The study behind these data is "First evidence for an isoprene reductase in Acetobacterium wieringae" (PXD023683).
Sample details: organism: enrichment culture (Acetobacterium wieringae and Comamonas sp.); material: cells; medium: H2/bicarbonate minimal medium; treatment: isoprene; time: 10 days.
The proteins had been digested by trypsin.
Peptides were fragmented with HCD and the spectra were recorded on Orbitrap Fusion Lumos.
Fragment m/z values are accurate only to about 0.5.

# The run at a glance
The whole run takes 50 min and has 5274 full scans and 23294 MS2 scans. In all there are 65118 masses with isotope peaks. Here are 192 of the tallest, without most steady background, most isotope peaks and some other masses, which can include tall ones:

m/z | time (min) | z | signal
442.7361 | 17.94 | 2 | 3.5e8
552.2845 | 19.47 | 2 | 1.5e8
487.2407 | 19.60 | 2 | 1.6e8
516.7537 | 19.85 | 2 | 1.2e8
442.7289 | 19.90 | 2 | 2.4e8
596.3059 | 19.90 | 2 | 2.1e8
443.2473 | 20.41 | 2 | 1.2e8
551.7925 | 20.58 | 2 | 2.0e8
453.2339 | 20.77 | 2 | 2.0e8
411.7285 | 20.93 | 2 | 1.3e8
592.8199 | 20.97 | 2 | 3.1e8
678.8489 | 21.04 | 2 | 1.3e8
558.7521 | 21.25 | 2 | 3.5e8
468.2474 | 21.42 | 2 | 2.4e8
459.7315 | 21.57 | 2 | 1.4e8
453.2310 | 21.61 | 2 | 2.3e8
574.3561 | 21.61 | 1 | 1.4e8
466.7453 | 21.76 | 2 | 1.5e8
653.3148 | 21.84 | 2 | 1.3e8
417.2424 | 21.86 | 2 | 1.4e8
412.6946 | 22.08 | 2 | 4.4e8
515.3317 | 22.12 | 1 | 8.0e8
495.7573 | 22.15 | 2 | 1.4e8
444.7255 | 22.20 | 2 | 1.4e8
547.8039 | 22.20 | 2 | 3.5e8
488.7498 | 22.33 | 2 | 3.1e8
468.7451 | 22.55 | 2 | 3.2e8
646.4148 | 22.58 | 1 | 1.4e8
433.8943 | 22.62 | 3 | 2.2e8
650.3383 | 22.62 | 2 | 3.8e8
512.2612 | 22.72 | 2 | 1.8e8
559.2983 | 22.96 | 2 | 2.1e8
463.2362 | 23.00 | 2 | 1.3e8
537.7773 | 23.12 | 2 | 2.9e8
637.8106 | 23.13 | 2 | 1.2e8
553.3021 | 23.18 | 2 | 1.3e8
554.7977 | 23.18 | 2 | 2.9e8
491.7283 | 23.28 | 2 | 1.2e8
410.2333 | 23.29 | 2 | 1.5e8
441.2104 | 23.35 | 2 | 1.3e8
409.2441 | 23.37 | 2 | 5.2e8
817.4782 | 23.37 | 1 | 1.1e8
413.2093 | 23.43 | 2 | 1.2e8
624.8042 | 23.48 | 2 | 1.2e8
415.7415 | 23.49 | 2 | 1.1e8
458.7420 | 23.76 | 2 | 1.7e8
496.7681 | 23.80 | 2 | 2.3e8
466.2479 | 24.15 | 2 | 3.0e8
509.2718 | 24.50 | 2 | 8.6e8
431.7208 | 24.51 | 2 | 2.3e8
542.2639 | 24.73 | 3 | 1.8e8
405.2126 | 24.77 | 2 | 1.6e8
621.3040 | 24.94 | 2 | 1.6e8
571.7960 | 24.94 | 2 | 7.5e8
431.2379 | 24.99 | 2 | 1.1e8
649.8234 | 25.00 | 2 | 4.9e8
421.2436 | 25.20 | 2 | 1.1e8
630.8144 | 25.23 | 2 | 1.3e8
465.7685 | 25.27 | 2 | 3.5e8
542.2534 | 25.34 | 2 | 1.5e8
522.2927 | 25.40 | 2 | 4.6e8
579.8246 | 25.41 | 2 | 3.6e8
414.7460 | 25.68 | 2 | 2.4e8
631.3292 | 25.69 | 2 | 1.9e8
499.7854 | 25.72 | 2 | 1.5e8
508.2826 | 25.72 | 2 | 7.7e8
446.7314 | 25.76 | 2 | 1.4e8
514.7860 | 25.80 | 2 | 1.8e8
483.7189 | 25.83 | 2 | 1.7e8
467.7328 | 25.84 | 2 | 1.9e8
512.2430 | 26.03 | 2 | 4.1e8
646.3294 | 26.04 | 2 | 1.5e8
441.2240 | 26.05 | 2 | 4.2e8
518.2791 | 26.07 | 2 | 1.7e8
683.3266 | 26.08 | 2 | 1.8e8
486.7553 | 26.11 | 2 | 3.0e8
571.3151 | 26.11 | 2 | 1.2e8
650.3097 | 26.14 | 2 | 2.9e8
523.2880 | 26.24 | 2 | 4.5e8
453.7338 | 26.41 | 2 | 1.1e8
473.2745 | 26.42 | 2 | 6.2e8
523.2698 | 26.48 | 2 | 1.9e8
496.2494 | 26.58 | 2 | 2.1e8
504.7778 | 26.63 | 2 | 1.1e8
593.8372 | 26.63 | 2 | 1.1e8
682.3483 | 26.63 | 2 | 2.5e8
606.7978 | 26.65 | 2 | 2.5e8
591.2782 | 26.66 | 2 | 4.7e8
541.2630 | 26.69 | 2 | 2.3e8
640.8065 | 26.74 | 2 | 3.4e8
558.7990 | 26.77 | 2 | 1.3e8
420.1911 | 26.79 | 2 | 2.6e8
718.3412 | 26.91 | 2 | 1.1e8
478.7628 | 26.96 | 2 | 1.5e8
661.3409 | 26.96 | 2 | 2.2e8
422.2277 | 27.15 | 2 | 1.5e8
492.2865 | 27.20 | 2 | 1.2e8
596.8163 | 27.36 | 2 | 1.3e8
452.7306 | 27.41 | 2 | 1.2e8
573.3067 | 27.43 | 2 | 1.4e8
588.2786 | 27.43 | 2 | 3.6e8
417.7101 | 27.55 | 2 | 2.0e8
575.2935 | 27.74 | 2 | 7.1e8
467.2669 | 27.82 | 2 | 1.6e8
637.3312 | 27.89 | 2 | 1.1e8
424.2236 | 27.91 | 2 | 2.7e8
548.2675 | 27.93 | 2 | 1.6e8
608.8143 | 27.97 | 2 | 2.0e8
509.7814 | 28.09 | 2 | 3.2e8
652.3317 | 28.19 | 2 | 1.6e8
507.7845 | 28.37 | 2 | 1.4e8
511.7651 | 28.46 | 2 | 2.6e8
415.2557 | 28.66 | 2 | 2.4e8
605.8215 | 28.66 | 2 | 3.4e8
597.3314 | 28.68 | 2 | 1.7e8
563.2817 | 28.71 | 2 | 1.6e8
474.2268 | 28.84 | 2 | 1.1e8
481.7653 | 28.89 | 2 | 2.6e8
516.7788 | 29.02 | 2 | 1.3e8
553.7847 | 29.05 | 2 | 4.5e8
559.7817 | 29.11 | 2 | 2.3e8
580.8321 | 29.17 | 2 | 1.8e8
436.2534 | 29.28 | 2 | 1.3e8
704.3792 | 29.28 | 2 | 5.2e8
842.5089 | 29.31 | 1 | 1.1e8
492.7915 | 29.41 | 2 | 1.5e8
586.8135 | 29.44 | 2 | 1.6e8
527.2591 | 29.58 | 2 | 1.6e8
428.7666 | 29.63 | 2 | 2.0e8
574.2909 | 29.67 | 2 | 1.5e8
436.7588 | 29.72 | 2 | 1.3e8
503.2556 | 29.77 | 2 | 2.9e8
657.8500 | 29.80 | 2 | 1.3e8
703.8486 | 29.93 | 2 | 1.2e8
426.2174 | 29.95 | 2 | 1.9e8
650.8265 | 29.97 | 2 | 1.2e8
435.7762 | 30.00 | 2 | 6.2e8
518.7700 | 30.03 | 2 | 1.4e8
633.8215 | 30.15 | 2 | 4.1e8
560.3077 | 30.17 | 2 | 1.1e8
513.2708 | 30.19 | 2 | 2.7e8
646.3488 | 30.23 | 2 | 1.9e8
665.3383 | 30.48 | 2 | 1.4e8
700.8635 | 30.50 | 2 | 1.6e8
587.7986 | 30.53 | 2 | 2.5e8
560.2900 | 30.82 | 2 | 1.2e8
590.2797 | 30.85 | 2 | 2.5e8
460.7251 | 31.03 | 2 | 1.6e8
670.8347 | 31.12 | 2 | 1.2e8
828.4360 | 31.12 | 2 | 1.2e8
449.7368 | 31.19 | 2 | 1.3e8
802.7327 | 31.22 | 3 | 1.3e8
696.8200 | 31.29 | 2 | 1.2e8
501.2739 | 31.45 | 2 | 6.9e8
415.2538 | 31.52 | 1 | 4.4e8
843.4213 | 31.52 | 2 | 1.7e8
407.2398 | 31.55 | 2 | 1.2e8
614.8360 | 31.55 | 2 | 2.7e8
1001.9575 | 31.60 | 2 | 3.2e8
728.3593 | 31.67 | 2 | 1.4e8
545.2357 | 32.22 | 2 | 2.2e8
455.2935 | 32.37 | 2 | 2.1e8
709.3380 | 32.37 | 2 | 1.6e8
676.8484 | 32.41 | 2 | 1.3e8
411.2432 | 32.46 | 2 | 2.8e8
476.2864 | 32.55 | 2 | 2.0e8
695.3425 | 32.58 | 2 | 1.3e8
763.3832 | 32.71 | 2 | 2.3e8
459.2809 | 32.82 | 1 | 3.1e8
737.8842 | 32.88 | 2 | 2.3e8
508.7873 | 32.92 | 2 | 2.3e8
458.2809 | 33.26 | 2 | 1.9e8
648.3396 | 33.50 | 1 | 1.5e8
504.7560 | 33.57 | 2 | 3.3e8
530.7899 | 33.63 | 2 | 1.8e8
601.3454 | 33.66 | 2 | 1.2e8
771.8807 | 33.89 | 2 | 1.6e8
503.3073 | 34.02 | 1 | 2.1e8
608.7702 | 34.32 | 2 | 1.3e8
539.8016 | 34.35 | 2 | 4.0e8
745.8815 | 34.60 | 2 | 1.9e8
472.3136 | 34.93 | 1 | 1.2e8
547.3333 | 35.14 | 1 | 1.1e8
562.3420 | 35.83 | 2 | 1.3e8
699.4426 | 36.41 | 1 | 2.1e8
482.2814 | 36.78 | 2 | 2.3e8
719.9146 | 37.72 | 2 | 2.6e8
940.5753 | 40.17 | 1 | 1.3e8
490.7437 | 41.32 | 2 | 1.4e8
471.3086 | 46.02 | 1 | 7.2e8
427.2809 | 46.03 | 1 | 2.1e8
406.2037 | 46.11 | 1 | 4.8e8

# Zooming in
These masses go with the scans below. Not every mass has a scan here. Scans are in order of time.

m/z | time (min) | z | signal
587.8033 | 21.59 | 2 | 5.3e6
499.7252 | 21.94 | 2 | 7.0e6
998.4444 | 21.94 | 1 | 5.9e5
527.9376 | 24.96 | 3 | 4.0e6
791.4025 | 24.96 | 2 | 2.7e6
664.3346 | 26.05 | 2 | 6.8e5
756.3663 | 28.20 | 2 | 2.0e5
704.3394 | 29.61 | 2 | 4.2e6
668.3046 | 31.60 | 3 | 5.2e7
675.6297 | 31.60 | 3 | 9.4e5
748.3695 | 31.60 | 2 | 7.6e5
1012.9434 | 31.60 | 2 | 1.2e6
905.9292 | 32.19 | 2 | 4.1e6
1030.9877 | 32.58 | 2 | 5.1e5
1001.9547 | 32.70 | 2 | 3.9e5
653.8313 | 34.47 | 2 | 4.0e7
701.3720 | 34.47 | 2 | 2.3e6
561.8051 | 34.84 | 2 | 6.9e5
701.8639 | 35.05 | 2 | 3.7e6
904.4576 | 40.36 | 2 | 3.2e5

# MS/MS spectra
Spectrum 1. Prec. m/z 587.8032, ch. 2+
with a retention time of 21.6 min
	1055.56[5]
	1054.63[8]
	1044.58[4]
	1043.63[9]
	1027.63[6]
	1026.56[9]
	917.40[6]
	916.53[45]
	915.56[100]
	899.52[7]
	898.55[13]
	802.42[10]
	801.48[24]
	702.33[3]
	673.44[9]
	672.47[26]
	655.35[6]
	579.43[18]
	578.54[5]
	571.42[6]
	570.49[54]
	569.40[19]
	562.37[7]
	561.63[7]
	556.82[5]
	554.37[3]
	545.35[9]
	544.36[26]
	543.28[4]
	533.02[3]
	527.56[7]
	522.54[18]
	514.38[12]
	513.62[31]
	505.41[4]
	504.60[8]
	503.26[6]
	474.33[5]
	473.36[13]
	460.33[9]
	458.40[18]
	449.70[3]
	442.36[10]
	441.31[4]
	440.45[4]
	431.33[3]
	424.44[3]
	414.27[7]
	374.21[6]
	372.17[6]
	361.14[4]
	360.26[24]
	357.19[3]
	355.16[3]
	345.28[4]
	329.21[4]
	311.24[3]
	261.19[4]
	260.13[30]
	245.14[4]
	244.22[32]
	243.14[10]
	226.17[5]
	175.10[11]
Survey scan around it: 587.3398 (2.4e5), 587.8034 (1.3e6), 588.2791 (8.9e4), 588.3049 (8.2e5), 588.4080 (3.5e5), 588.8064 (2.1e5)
Match: MQNEQAIGKR
How sure: very strong
Fragment ions:
y1 175.10
b2-NH3 243.14
b2 260.13
b3-NH3 357.19
y3 360.26
y3 isotope 361.14
b3 374.21
y8++ 458.40
y4 473.36
y4 isotope 474.33
b4 503.26
y9++ 522.54
y5 544.36
y5 isotope 545.35
y6-NH3 655.35
y6 672.47
y6 isotope 673.44
b6 702.33
y7 801.48
y7 isotope 802.42
y8-NH3 898.55
y8-NH3 isotope 899.52
y8 915.56
y8 isotope 916.53
y9-NH3 1026.56
y9-NH3 isotope 1027.63
y9 1043.63
y9 isotope 1044.58

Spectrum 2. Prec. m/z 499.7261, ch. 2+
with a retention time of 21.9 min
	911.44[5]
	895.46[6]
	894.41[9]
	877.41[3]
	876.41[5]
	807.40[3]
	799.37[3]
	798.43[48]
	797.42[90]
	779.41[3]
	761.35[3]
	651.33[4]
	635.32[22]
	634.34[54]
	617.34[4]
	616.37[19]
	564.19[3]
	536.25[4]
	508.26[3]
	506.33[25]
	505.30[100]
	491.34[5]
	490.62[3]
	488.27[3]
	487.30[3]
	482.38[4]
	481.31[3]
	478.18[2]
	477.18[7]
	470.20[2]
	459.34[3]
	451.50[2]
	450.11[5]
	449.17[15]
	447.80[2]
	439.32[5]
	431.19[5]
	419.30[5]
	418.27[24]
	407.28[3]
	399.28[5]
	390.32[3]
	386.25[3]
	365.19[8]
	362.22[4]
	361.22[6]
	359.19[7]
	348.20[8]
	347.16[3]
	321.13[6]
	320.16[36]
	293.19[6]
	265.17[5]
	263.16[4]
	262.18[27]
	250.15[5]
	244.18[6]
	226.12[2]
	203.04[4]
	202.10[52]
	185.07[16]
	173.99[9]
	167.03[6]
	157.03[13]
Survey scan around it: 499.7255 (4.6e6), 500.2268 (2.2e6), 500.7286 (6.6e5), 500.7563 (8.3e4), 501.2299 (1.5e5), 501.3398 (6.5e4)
Match: SNYESGVDK
How sure: very strong
Fragment ions:
a2 173.99
b2-NH3 185.07
b2 202.10
y2 262.18
b3-H2O 347.16
b3-NH3 348.20
y3 361.22
b3 365.19
y4 418.27
y4 isotope 419.30
b4-NH3 477.18
b4-NH3 isotope 478.18
y5-H2O 487.30
y5-NH3 488.27
y5 505.30
y5 isotope 506.33
b5-NH3 564.19
y6-H2O 616.37
y6 634.34
y6 isotope 635.32
y7-H2O 779.41
y7 797.42
y7 isotope 798.43
y8-NH3 894.41
y8-NH3 isotope 895.46
y8 911.44

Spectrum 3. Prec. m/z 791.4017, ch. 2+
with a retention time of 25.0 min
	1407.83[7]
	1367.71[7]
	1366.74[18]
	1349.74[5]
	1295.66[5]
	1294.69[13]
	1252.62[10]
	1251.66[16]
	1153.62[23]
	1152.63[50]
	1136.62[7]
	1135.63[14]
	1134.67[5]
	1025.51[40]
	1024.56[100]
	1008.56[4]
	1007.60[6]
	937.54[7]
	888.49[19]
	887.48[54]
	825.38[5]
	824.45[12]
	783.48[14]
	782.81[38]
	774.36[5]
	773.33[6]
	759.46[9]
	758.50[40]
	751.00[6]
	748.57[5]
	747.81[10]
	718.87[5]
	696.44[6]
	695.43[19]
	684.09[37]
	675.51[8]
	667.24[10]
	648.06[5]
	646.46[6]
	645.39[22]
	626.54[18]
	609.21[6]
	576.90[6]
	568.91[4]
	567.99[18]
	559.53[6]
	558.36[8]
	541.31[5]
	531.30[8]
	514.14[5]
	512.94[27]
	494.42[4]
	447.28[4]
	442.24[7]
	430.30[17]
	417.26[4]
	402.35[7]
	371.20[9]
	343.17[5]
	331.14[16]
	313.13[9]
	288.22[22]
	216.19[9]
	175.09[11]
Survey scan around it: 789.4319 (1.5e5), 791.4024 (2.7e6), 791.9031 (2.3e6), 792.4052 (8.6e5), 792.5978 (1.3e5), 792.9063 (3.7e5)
Match: SKDVQHEINNEIR
How sure: very strong
Fragment ions:
y1 175.09
b2 216.19
y2 288.22
b3-H2O 313.13
b3 331.14
a4 402.35
y3 417.26
b4 430.30
y8++ 512.94
y4 531.30
b5-NH3 541.31
b5 558.36
y9-H2O++ 567.99
y9++ 576.90
y10++ 626.54
y5 645.39
y5 isotope 646.46
y11++ 684.09
b6 695.43
b6 isotope 696.44
y12++ 747.81
y6 758.50
y6 isotope 759.46
precursor-H2O++ 782.81
b7 824.45
b7 isotope 825.38
y7 887.48
y7 isotope 888.49
b8 937.54
y8-NH3 1007.60
y8-NH3 isotope 1008.56
y8 1024.56
y8 isotope 1025.51
y9-H2O 1134.67
y9-NH3 1135.63
y9-NH3 isotope 1136.62
y9 1152.63
y9 isotope 1153.62
y10 1251.66
y10 isotope 1252.62
b11 1294.69
b11 isotope 1295.66
y11-NH3 1349.74
y11 1366.74
y11 isotope 1367.71
b12 1407.83

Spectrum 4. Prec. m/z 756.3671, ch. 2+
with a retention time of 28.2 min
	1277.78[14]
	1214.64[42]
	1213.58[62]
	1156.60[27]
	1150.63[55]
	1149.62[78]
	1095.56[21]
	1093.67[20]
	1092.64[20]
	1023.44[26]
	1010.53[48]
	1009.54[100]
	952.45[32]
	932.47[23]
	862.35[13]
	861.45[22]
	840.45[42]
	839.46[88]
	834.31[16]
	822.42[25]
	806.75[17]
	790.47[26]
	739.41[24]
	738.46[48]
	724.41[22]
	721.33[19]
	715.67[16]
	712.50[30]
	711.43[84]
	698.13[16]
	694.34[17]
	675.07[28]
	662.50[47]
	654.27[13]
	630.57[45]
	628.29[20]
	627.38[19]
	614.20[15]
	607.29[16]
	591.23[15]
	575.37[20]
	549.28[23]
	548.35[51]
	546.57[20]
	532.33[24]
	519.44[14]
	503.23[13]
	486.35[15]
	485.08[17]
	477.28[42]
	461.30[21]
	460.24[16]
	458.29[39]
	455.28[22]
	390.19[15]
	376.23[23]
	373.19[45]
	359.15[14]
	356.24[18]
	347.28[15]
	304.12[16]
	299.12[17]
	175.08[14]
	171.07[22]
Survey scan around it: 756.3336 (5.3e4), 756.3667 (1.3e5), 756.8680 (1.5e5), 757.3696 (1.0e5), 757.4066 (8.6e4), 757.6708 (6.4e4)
Match: GIQGM(ox)GLQYATSNR
How sure: very strong
Fragment ions:
b2 171.07
y1 175.08
b3 299.12
b4 356.24
y3 376.23
y4-NH3 460.24
y4 477.28
b5 503.23
a6 532.33
y5 548.35
y5 isotope 549.28
y11++ 607.29
y6-NH3 694.34
y6 711.43
y6 isotope 712.50
y7-NH3 822.42
y7 839.46
y7 isotope 840.45
y8 952.45
y9 1009.54
y9 isotope 1010.53
y10 1156.60
y11 1213.58
y11 isotope 1214.64

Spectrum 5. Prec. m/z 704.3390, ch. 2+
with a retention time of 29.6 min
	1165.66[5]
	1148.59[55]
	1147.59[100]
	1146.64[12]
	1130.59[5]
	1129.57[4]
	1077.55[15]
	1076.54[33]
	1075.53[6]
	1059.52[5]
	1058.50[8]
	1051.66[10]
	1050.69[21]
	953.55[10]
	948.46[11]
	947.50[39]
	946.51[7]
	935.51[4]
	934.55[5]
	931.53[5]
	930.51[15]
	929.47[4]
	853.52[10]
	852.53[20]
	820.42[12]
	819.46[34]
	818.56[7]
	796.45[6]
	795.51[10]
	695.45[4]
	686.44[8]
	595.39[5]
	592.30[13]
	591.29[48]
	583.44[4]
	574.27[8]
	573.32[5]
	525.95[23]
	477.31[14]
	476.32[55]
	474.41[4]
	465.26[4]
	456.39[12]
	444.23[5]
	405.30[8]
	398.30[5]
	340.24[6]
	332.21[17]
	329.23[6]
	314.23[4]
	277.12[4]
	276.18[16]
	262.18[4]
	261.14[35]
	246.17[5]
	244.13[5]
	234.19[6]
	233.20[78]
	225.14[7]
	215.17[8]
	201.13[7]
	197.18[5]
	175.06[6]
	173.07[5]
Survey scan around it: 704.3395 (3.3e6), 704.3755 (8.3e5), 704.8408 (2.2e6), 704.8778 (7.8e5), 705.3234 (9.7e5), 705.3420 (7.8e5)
Match: FIAEQDLN(deam)AETR
How sure: very strong
Fragment ions:
y1 175.06
a2 233.20
b2 261.14
y2 276.18
b3-H2O 314.23
b3 332.21
y3 405.30
b4-NH3 444.23
y8++ 474.41
y4 476.32
y4 isotope 477.31
y5-H2O 573.32
y5-NH3 or y10++ 574.27
y5 591.29
y5 isotope 592.30
precursor-H2O++ 695.45
y7 819.46
y7 isotope 820.42
y8-H2O 929.47
y8-NH3 930.51
y8-NH3 isotope 931.53
y8 947.50
y8 isotope 948.46
y9-H2O 1058.50
y9 1076.54
y9 isotope 1077.55
y10-H2O 1129.57
y10-NH3 1130.59
y10 1147.59
y10 isotope 1148.59

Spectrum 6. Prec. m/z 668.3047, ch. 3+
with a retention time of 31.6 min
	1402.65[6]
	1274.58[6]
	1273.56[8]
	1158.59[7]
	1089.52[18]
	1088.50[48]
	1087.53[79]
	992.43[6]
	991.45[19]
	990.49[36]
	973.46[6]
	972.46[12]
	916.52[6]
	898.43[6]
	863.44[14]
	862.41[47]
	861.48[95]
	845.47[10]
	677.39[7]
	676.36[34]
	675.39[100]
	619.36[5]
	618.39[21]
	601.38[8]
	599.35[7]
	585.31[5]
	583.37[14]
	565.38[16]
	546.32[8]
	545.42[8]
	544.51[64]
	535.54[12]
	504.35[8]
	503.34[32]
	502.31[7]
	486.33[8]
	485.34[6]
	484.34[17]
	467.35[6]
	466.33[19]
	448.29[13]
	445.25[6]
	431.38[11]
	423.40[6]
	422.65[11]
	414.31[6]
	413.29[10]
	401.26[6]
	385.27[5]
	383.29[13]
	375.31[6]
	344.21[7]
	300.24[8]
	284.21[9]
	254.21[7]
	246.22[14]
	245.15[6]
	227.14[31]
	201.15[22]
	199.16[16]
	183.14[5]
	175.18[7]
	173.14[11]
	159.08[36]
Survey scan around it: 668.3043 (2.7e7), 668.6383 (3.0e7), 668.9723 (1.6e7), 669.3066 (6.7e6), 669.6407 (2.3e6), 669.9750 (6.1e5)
Match: EAVTTVEDAPEWGDQEAR
How sure: very strong
Fragment ions:
W immonium 159.08
a2 173.14
y1 175.18
b2-H2O 183.14
b2 201.15
y2 246.22
b3 300.24
y3 375.31
b4-H2O 383.29
b4 401.26
y7++ 431.38
b5-H2O 484.34
y4-NH3 486.33
b5 502.31
y4 503.34
y4 isotope 504.35
y9-H2O++ 535.54
y9++ 544.51
b6-H2O 583.37
b6 601.38
y5 618.39
y5 isotope 619.36
y6 675.39
y6 isotope 676.36
b8 845.47
y7 861.48
y7 isotope 862.41
b9-H2O 898.43
b9 916.52
y8-H2O 972.46
y8 990.49
y8 isotope 991.45
y9 1087.53
y9 isotope 1088.50
y10 1158.59
y11 1273.56
y11 isotope 1274.58
y12 1402.65

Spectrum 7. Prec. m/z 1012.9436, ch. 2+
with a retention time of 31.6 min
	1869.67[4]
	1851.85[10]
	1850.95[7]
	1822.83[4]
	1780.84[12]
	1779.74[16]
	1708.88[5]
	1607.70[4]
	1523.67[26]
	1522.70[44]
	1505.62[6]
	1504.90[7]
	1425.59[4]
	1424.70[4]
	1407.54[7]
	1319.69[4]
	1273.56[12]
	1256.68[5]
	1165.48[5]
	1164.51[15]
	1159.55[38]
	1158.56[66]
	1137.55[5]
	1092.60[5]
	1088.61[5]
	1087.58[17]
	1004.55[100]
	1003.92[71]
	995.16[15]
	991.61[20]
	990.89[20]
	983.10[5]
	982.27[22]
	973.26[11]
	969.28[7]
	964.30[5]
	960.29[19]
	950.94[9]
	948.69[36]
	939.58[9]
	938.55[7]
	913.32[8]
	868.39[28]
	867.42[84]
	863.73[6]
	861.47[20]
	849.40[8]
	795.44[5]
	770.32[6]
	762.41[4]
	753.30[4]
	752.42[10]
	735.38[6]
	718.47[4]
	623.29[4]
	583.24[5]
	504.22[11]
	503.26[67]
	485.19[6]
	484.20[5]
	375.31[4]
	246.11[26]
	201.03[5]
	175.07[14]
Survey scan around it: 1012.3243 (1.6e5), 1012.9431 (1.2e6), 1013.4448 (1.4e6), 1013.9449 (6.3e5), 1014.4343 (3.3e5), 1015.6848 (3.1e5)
Relative to scan 6, this peptide measures about 21.98 Da heavier. Recurring here: scan 6's y1, y2, y3, y4, y7, y9, y10 and y11. Shifted by that mass: scan 6's b8 to 867.42, b9 to 938.55, y12 to 1424.70.
Match: EAVTTVEDAPEWGDQEAR with a sodium ion in place of a proton (+21.982 Da) (unlocalised)
How sure: strong
Fragment ions:
y1 175.07
b2 201.03
y2 246.11
y3 375.31
b5-H2O 484.20
y4 503.26
y4 isotope 504.22
b6-H2O 583.24
b7-NH3 735.38
b7 752.42
b7 isotope 753.30
y13++ 762.41
b8-H2O 849.40
y7 861.47
b8 867.42
b8 isotope 868.39
b9 938.55
y17-H2O++ 939.58
y17++ 948.69
precursor-H2O++ 1003.92
y9 1087.58
y9 isotope 1088.61
y10 1158.56
y10 isotope 1159.55
b11 1164.51
b11 isotope 1165.48
y11-NH3 1256.68
y11 1273.56
y12 1424.70
y12 isotope 1425.59
y13-H2O 1505.62
b14 1522.70
y13 1523.67
y14-NH3 1607.70
y15-NH3 1708.88
b16 1779.74
b16 isotope 1780.84
a17 1822.83
b17 1850.95
b17 isotope 1851.85

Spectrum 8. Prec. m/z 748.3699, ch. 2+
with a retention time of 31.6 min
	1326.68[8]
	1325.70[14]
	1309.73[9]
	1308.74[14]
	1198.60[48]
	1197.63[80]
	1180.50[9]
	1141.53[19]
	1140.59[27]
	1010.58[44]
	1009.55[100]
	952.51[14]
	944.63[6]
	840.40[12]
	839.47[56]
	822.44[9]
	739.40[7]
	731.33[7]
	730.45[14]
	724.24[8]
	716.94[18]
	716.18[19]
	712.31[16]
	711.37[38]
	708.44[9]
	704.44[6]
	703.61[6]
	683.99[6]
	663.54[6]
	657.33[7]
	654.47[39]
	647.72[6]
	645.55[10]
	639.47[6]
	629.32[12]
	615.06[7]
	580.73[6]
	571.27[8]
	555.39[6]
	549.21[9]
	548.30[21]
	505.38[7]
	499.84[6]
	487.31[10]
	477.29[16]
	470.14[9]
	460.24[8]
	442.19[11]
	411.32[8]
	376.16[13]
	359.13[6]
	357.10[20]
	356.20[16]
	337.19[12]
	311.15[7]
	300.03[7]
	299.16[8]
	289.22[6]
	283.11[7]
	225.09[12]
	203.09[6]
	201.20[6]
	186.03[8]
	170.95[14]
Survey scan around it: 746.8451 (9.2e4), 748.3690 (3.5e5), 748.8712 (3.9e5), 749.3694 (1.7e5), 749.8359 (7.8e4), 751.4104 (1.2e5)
Against scan 4, the neutral mass is about 15.99 Da lighter. The peaks in common include scan 4's b4, y3, y4, y5, y6, y7, y8 and y9. Shifted by that mass: that scan's b5 to 487.31, y10 to 1140.59, y11 to 1197.63.
Match: GIQGMGLQYATSNR
How sure: very strong
Fragment ions:
y2 289.22
b3 299.16
b4 356.20
y3-NH3 359.13
y3 376.16
y7-H2O++ 411.32
y4-NH3 460.24
b5-NH3 470.14
y4 477.29
b5 487.31
y9++ 505.38
y5 548.30
y5 isotope 549.21
b7-H2O 639.47
y12-H2O++ 654.47
b7 657.33
y12++ 663.54
y6 711.37
y6 isotope 712.31
precursor-H2O++ 739.40
y7-NH3 822.44
y7 839.47
y7 isotope 840.40
y8 952.51
y9 1009.55
y9 isotope 1010.58
y10 1140.59
y10 isotope 1141.53
y11-NH3 1180.50
y11 1197.63
y11 isotope 1198.60
y12 1325.70
y12 isotope 1326.68

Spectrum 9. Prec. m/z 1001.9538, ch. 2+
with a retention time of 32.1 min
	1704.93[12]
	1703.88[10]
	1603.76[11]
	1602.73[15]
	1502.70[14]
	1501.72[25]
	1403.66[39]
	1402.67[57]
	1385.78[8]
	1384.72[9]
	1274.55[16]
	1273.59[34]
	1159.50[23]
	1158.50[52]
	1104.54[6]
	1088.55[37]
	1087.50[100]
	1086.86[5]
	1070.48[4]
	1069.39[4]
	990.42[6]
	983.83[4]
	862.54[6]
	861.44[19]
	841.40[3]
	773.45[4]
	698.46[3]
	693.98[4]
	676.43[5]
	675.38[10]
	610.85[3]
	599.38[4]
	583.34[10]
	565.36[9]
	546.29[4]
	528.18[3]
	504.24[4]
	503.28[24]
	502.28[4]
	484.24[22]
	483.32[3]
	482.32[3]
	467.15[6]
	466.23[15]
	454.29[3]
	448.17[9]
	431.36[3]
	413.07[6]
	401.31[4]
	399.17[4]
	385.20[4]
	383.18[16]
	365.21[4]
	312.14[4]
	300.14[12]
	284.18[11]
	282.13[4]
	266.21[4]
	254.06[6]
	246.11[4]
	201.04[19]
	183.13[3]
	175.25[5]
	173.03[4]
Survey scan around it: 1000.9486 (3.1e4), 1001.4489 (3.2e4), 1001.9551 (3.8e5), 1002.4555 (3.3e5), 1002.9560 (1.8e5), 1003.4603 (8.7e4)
Same neutral mass as scan 6, at another charge. Recurring here: that scan's y4, y6, y7, y8, y9, y10, y11 and y12.
Match: EAVTTVEDAPEWGDQEAR
How sure: very strong
Fragment ions:
a2 173.03
y1 175.25
b2-H2O 183.13
b2 201.04
y2 246.11
b3-H2O 282.13
b3 300.14
b4-H2O 383.18
b4 401.31
b5-H2O 484.24
b5 502.28
y4 503.28
y4 isotope 504.24
b6-H2O 583.34
y6 675.38
y6 isotope 676.43
y7 861.44
y7 isotope 862.54
y8 990.42
y9-NH3 1070.48
y9 1087.50
y9 isotope 1088.55
y10 1158.50
y10 isotope 1159.50
y11 1273.59
y11 isotope 1274.55
y12 1402.67
y12 isotope 1403.66
y13 1501.72
y13 isotope 1502.70
y14 1602.73
y14 isotope 1603.76
y15 1703.88
y15 isotope 1704.93

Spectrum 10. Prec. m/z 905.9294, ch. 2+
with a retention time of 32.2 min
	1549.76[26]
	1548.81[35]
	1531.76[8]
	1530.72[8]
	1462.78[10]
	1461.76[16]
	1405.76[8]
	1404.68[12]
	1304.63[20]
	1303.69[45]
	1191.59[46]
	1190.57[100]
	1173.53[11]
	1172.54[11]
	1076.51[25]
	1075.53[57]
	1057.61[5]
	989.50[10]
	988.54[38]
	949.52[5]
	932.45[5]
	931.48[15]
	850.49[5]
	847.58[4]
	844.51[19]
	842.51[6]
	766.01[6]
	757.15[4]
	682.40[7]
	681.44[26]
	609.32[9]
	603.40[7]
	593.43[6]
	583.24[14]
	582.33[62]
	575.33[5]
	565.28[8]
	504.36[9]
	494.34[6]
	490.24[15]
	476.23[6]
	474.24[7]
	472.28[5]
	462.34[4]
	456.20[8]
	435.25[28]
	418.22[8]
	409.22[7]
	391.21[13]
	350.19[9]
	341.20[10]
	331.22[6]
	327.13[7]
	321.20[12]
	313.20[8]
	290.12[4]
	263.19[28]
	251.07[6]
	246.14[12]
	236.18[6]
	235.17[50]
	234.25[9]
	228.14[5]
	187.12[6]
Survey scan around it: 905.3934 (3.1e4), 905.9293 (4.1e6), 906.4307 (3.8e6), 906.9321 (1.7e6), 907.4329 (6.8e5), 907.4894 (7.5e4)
Match: VYSGTIDSGSYVFNSSK
How sure: very strong
Fragment ions:
y2 234.25
a2 235.17
b2-NH3 246.14
b2 263.19
y3 321.20
b3 350.19
y4-NH3 418.22
y4 435.25
b5-H2O 490.24
y5-NH3 565.28
y5 582.33
y5 isotope 583.24
a6 593.43
b6-H2O 603.40
y6 681.44
y6 isotope 682.40
y15-H2O++ 766.01
y7 844.51
y16-H2O++ 847.58
y8 931.48
y8 isotope 932.45
b10-H2O 949.52
y9 988.54
y9 isotope 989.50
y10-H2O 1057.61
y10 1075.53
y10 isotope 1076.51
y11-H2O 1172.54
y11 1190.57
y11 isotope 1191.59
y12 1303.69
y12 isotope 1304.63
y13 1404.68
y13 isotope 1405.76
y14 1461.76
y14 isotope 1462.78
y15-H2O 1530.72
y15 1548.81
y15 isotope 1549.76

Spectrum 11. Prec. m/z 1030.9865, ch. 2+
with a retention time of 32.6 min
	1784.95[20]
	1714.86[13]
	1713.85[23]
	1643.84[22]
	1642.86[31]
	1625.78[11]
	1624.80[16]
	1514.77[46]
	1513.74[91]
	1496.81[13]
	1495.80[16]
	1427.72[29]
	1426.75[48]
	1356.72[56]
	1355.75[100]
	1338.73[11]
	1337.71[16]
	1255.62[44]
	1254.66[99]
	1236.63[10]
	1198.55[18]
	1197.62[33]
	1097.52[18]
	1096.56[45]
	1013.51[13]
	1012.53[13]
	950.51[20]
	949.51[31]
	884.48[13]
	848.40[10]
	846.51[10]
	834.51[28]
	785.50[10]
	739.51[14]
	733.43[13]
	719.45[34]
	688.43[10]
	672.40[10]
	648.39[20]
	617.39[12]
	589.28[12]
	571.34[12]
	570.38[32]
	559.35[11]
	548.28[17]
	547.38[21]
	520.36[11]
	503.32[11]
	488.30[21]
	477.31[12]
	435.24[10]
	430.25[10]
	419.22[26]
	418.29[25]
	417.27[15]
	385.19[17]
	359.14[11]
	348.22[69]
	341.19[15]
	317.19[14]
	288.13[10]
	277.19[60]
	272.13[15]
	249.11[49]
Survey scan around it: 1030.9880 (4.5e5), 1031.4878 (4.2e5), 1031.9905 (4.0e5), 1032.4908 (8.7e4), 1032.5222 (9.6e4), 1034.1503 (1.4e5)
Match: YLAAESATGTFDDATETAVK
How sure: very strong
Fragment ions:
a2 249.11
b2 277.19
y3 317.19
b3 348.22
y4 418.29
b4 419.22
a5 520.36
y5 547.38
b5 548.28
b6-H2O 617.39
y6 648.39
b7-H2O 688.43
y7 719.45
y8 834.51
b9-H2O 846.51
y17-H2O++ 848.40
y9 949.51
y9 isotope 950.51
y10 1096.56
y10 isotope 1097.52
y11 1197.62
y11 isotope 1198.55
y12-H2O 1236.63
y12 1254.66
y12 isotope 1255.62
y13-H2O 1337.71
y13-H2O isotope 1338.73
y13 1355.75
y13 isotope 1356.72
y14 1426.75
y14 isotope 1427.72
y15-H2O 1495.80
y15-H2O isotope 1496.81
y15 1513.74
y16-H2O 1624.80
y16 1642.86
y17 1713.85
y17 isotope 1714.86
y18 1784.95

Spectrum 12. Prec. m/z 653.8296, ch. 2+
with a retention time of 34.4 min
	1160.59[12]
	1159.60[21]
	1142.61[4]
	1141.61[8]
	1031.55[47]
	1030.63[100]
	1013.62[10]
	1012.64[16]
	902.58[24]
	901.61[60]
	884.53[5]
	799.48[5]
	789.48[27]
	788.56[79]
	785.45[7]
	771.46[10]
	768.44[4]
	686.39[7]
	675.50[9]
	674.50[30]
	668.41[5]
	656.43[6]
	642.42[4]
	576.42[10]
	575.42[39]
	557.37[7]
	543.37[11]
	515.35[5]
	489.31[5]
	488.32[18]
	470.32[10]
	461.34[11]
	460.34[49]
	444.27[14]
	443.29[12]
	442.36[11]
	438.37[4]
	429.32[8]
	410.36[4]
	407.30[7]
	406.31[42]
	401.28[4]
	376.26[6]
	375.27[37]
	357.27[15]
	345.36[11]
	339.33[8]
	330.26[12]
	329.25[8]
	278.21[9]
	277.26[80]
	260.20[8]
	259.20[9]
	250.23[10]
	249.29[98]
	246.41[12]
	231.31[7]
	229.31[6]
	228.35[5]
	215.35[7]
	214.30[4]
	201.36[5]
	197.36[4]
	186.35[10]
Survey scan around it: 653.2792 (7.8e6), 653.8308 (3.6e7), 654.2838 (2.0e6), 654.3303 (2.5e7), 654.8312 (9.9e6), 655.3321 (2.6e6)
Match: FEELNVDDVVK
How sure: very strong
Fragment ions:
y2-H2O 228.35
y2-NH3 229.31
y2 246.41
a2 249.29
b2-H2O 259.20
b2 277.26
y3 345.36
b3 406.31
b3 isotope 407.30
y4-H2O or y8-H2O++ 442.36
y4-NH3 443.29
y4 460.34
y4 isotope 461.34
y5-H2O 557.37
y5 575.42
y5 isotope 576.42
y6-H2O 656.43
y6 674.50
y6 isotope 675.50
y7-NH3 771.46
y7 788.56
y7 isotope 789.48
y8-NH3 884.53
y8 901.61
y8 isotope 902.58
y9-H2O 1012.64
y9 1030.63
y9 isotope 1031.55
y10-H2O 1141.61
y10 1159.60

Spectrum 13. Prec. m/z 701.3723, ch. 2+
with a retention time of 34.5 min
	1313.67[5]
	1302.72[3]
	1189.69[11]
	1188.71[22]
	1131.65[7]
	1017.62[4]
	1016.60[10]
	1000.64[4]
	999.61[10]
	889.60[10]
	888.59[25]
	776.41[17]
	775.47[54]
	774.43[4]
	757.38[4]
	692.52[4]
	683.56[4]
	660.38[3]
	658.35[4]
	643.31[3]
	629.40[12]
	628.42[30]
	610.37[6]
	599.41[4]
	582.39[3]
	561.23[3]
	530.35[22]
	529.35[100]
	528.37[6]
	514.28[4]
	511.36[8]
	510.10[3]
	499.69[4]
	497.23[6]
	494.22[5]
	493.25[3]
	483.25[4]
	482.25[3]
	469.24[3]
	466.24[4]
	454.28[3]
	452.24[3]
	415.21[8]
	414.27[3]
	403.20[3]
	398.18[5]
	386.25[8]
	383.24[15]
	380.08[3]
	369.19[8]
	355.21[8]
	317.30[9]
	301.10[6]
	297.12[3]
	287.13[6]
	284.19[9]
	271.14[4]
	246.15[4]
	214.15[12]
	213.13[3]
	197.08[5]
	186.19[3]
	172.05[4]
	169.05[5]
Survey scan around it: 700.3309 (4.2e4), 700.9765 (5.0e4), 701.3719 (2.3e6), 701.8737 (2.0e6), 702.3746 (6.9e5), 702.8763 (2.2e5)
Match: VNGDQLFVPDAVK
How sure: very strong
Fragment ions:
a2 186.19
b2-NH3 197.08
b2 214.15
y2 246.15
b3 271.14
y3 317.30
b4-NH3 369.19
b4 386.25
y4-H2O 414.27
y4-NH3 415.21
b5-NH3 497.23
y5-H2O 511.36
b5 514.28
y5 529.35
y5 isotope 530.35
a6 599.41
y6 628.42
y6 isotope 629.40
precursor-H2O++ 692.52
b7 774.43
y7 775.47
y7 isotope 776.41
y8 888.59
y8 isotope 889.60
y9-NH3 999.61
y9-NH3 isotope 1000.64
y9 1016.60
y9 isotope 1017.62
y10 1131.65
y11 1188.71
y11 isotope 1189.69
y12 1302.72

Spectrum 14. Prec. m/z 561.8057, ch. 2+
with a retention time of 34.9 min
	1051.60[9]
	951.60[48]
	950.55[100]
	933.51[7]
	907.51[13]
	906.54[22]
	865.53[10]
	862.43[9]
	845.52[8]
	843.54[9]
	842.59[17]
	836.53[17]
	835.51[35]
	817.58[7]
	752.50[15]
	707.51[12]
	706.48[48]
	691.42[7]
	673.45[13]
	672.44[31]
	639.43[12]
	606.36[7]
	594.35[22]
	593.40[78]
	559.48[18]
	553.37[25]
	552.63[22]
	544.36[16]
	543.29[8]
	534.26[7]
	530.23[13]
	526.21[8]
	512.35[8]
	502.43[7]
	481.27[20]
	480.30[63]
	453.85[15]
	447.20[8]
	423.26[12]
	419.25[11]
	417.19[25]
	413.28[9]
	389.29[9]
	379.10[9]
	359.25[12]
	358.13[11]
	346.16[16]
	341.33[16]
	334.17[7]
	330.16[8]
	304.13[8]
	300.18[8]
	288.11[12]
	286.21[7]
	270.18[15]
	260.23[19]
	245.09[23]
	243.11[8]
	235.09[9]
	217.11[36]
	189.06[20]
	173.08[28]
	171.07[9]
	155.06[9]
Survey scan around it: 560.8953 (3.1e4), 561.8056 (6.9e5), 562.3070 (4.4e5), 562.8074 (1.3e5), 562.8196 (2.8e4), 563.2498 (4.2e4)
Match: ATDEIIGYLK
How sure: very strong
Fragment ions:
b2-H2O 155.06
b2 173.08
y2-NH3 243.11
y2 260.23
b3-H2O 270.18
b3 288.11
b4 417.19
y3 423.26
y4 480.30
y4 isotope 481.27
b5-H2O 512.35
y9++ 526.21
b5 530.23
y5 593.40
y5 isotope 594.35
y6 706.48
y6 isotope 707.51
y7-H2O 817.58
y7 835.51
y7 isotope 836.53
b8-H2O 845.52
y8-NH3 933.51
y8 950.55
y8 isotope 951.60
y9 1051.60

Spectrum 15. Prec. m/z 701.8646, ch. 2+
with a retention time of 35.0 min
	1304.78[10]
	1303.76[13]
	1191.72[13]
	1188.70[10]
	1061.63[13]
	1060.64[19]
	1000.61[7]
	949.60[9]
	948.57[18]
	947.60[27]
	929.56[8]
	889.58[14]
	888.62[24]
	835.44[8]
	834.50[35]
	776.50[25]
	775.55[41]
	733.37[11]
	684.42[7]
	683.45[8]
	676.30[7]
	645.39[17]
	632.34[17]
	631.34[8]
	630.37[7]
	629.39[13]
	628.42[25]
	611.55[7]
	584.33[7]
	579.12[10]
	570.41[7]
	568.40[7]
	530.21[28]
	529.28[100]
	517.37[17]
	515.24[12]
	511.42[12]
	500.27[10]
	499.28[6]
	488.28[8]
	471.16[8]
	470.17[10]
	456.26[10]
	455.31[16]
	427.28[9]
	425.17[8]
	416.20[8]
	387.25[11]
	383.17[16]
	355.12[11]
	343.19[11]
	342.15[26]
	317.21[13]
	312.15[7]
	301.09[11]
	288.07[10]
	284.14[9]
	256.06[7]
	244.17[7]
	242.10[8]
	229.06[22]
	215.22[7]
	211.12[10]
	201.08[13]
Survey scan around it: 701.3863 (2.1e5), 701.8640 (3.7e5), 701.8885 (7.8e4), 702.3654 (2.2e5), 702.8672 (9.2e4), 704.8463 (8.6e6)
Against scan 13, the neutral mass is about 0.98 Da heavier. Recurring here: scan 13's y3, y5, y7, y8 and y11.
Match: VN(deam)GDQLFVPDAVK
How sure: very strong
Fragment ions:
b2 215.22
a3 244.17
y3 317.21
b4 387.25
y5-H2O 511.42
b5 515.24
y5 529.28
y5 isotope 530.21
y6 or b6 628.42
y7 775.55
y7 isotope 776.50
y8 888.62
y8 isotope 889.58
y11 1188.70
y12 1303.76
y12 isotope 1304.78

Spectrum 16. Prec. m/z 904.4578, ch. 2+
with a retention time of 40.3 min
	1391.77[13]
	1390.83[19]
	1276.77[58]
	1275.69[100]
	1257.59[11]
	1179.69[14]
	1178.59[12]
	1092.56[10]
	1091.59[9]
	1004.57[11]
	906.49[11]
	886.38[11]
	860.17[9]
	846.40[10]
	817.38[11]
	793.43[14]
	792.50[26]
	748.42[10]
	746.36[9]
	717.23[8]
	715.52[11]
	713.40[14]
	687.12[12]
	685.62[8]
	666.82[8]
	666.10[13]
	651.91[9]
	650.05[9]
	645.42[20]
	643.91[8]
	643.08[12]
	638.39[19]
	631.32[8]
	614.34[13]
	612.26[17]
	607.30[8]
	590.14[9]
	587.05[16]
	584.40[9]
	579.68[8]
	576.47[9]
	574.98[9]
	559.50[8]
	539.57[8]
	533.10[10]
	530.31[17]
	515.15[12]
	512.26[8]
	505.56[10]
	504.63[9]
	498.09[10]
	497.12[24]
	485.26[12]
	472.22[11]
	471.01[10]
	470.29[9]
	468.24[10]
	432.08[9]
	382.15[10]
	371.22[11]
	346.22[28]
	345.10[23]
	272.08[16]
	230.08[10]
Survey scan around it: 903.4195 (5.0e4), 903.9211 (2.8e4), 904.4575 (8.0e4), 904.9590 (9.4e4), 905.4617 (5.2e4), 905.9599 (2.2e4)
Match: STTGADPSSVIFDAIGAAK
How sure: very strong
Fragment ions:
b3-H2O or y3-NH3 272.08
y4 346.22
y6-H2O 512.26
b6-H2O 515.15
y6 530.31
b6 533.10
b7-H2O 612.26
y13++ 638.39
y7 645.42
b8 717.23
y8 792.50
y8 isotope 793.43
y10 1004.57
y11 1091.59
y12 1178.59
y13 1275.69
y13 isotope 1276.77
y14 1390.83
y14 isotope 1391.77

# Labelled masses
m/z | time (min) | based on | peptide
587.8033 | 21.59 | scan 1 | MQNEQAIGKR
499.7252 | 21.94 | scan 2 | SNYESGVDK
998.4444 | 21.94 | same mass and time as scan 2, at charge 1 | SNYESGVDK
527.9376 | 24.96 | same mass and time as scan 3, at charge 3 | SKDVQHEINNEIR
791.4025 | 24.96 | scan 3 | SKDVQHEINNEIR
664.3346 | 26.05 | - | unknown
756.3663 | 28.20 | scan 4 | GIQGM(ox)GLQYATSNR
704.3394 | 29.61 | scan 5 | FIAEQDLN(deam)AETR
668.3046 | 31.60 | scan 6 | EAVTTVEDAPEWGDQEAR
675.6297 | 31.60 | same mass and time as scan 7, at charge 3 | EAVTTVEDAPEWGDQEAR plus a sodium ion in place of a proton (+21.982 Da), site not determined
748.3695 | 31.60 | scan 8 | GIQGMGLQYATSNR
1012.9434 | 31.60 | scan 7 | EAVTTVEDAPEWGDQEAR plus a sodium ion in place of a proton (+21.982 Da), site not determined
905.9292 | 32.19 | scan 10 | VYSGTIDSGSYVFNSSK
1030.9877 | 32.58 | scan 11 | YLAAESATGTFDDATETAVK
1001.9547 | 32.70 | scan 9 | EAVTTVEDAPEWGDQEAR
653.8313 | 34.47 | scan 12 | FEELNVDDVVK
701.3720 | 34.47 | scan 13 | VNGDQLFVPDAVK
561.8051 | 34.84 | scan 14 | ATDEIIGYLK
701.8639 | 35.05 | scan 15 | VN(deam)GDQLFVPDAVK
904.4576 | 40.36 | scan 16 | STTGADPSSVIFDAIGAAK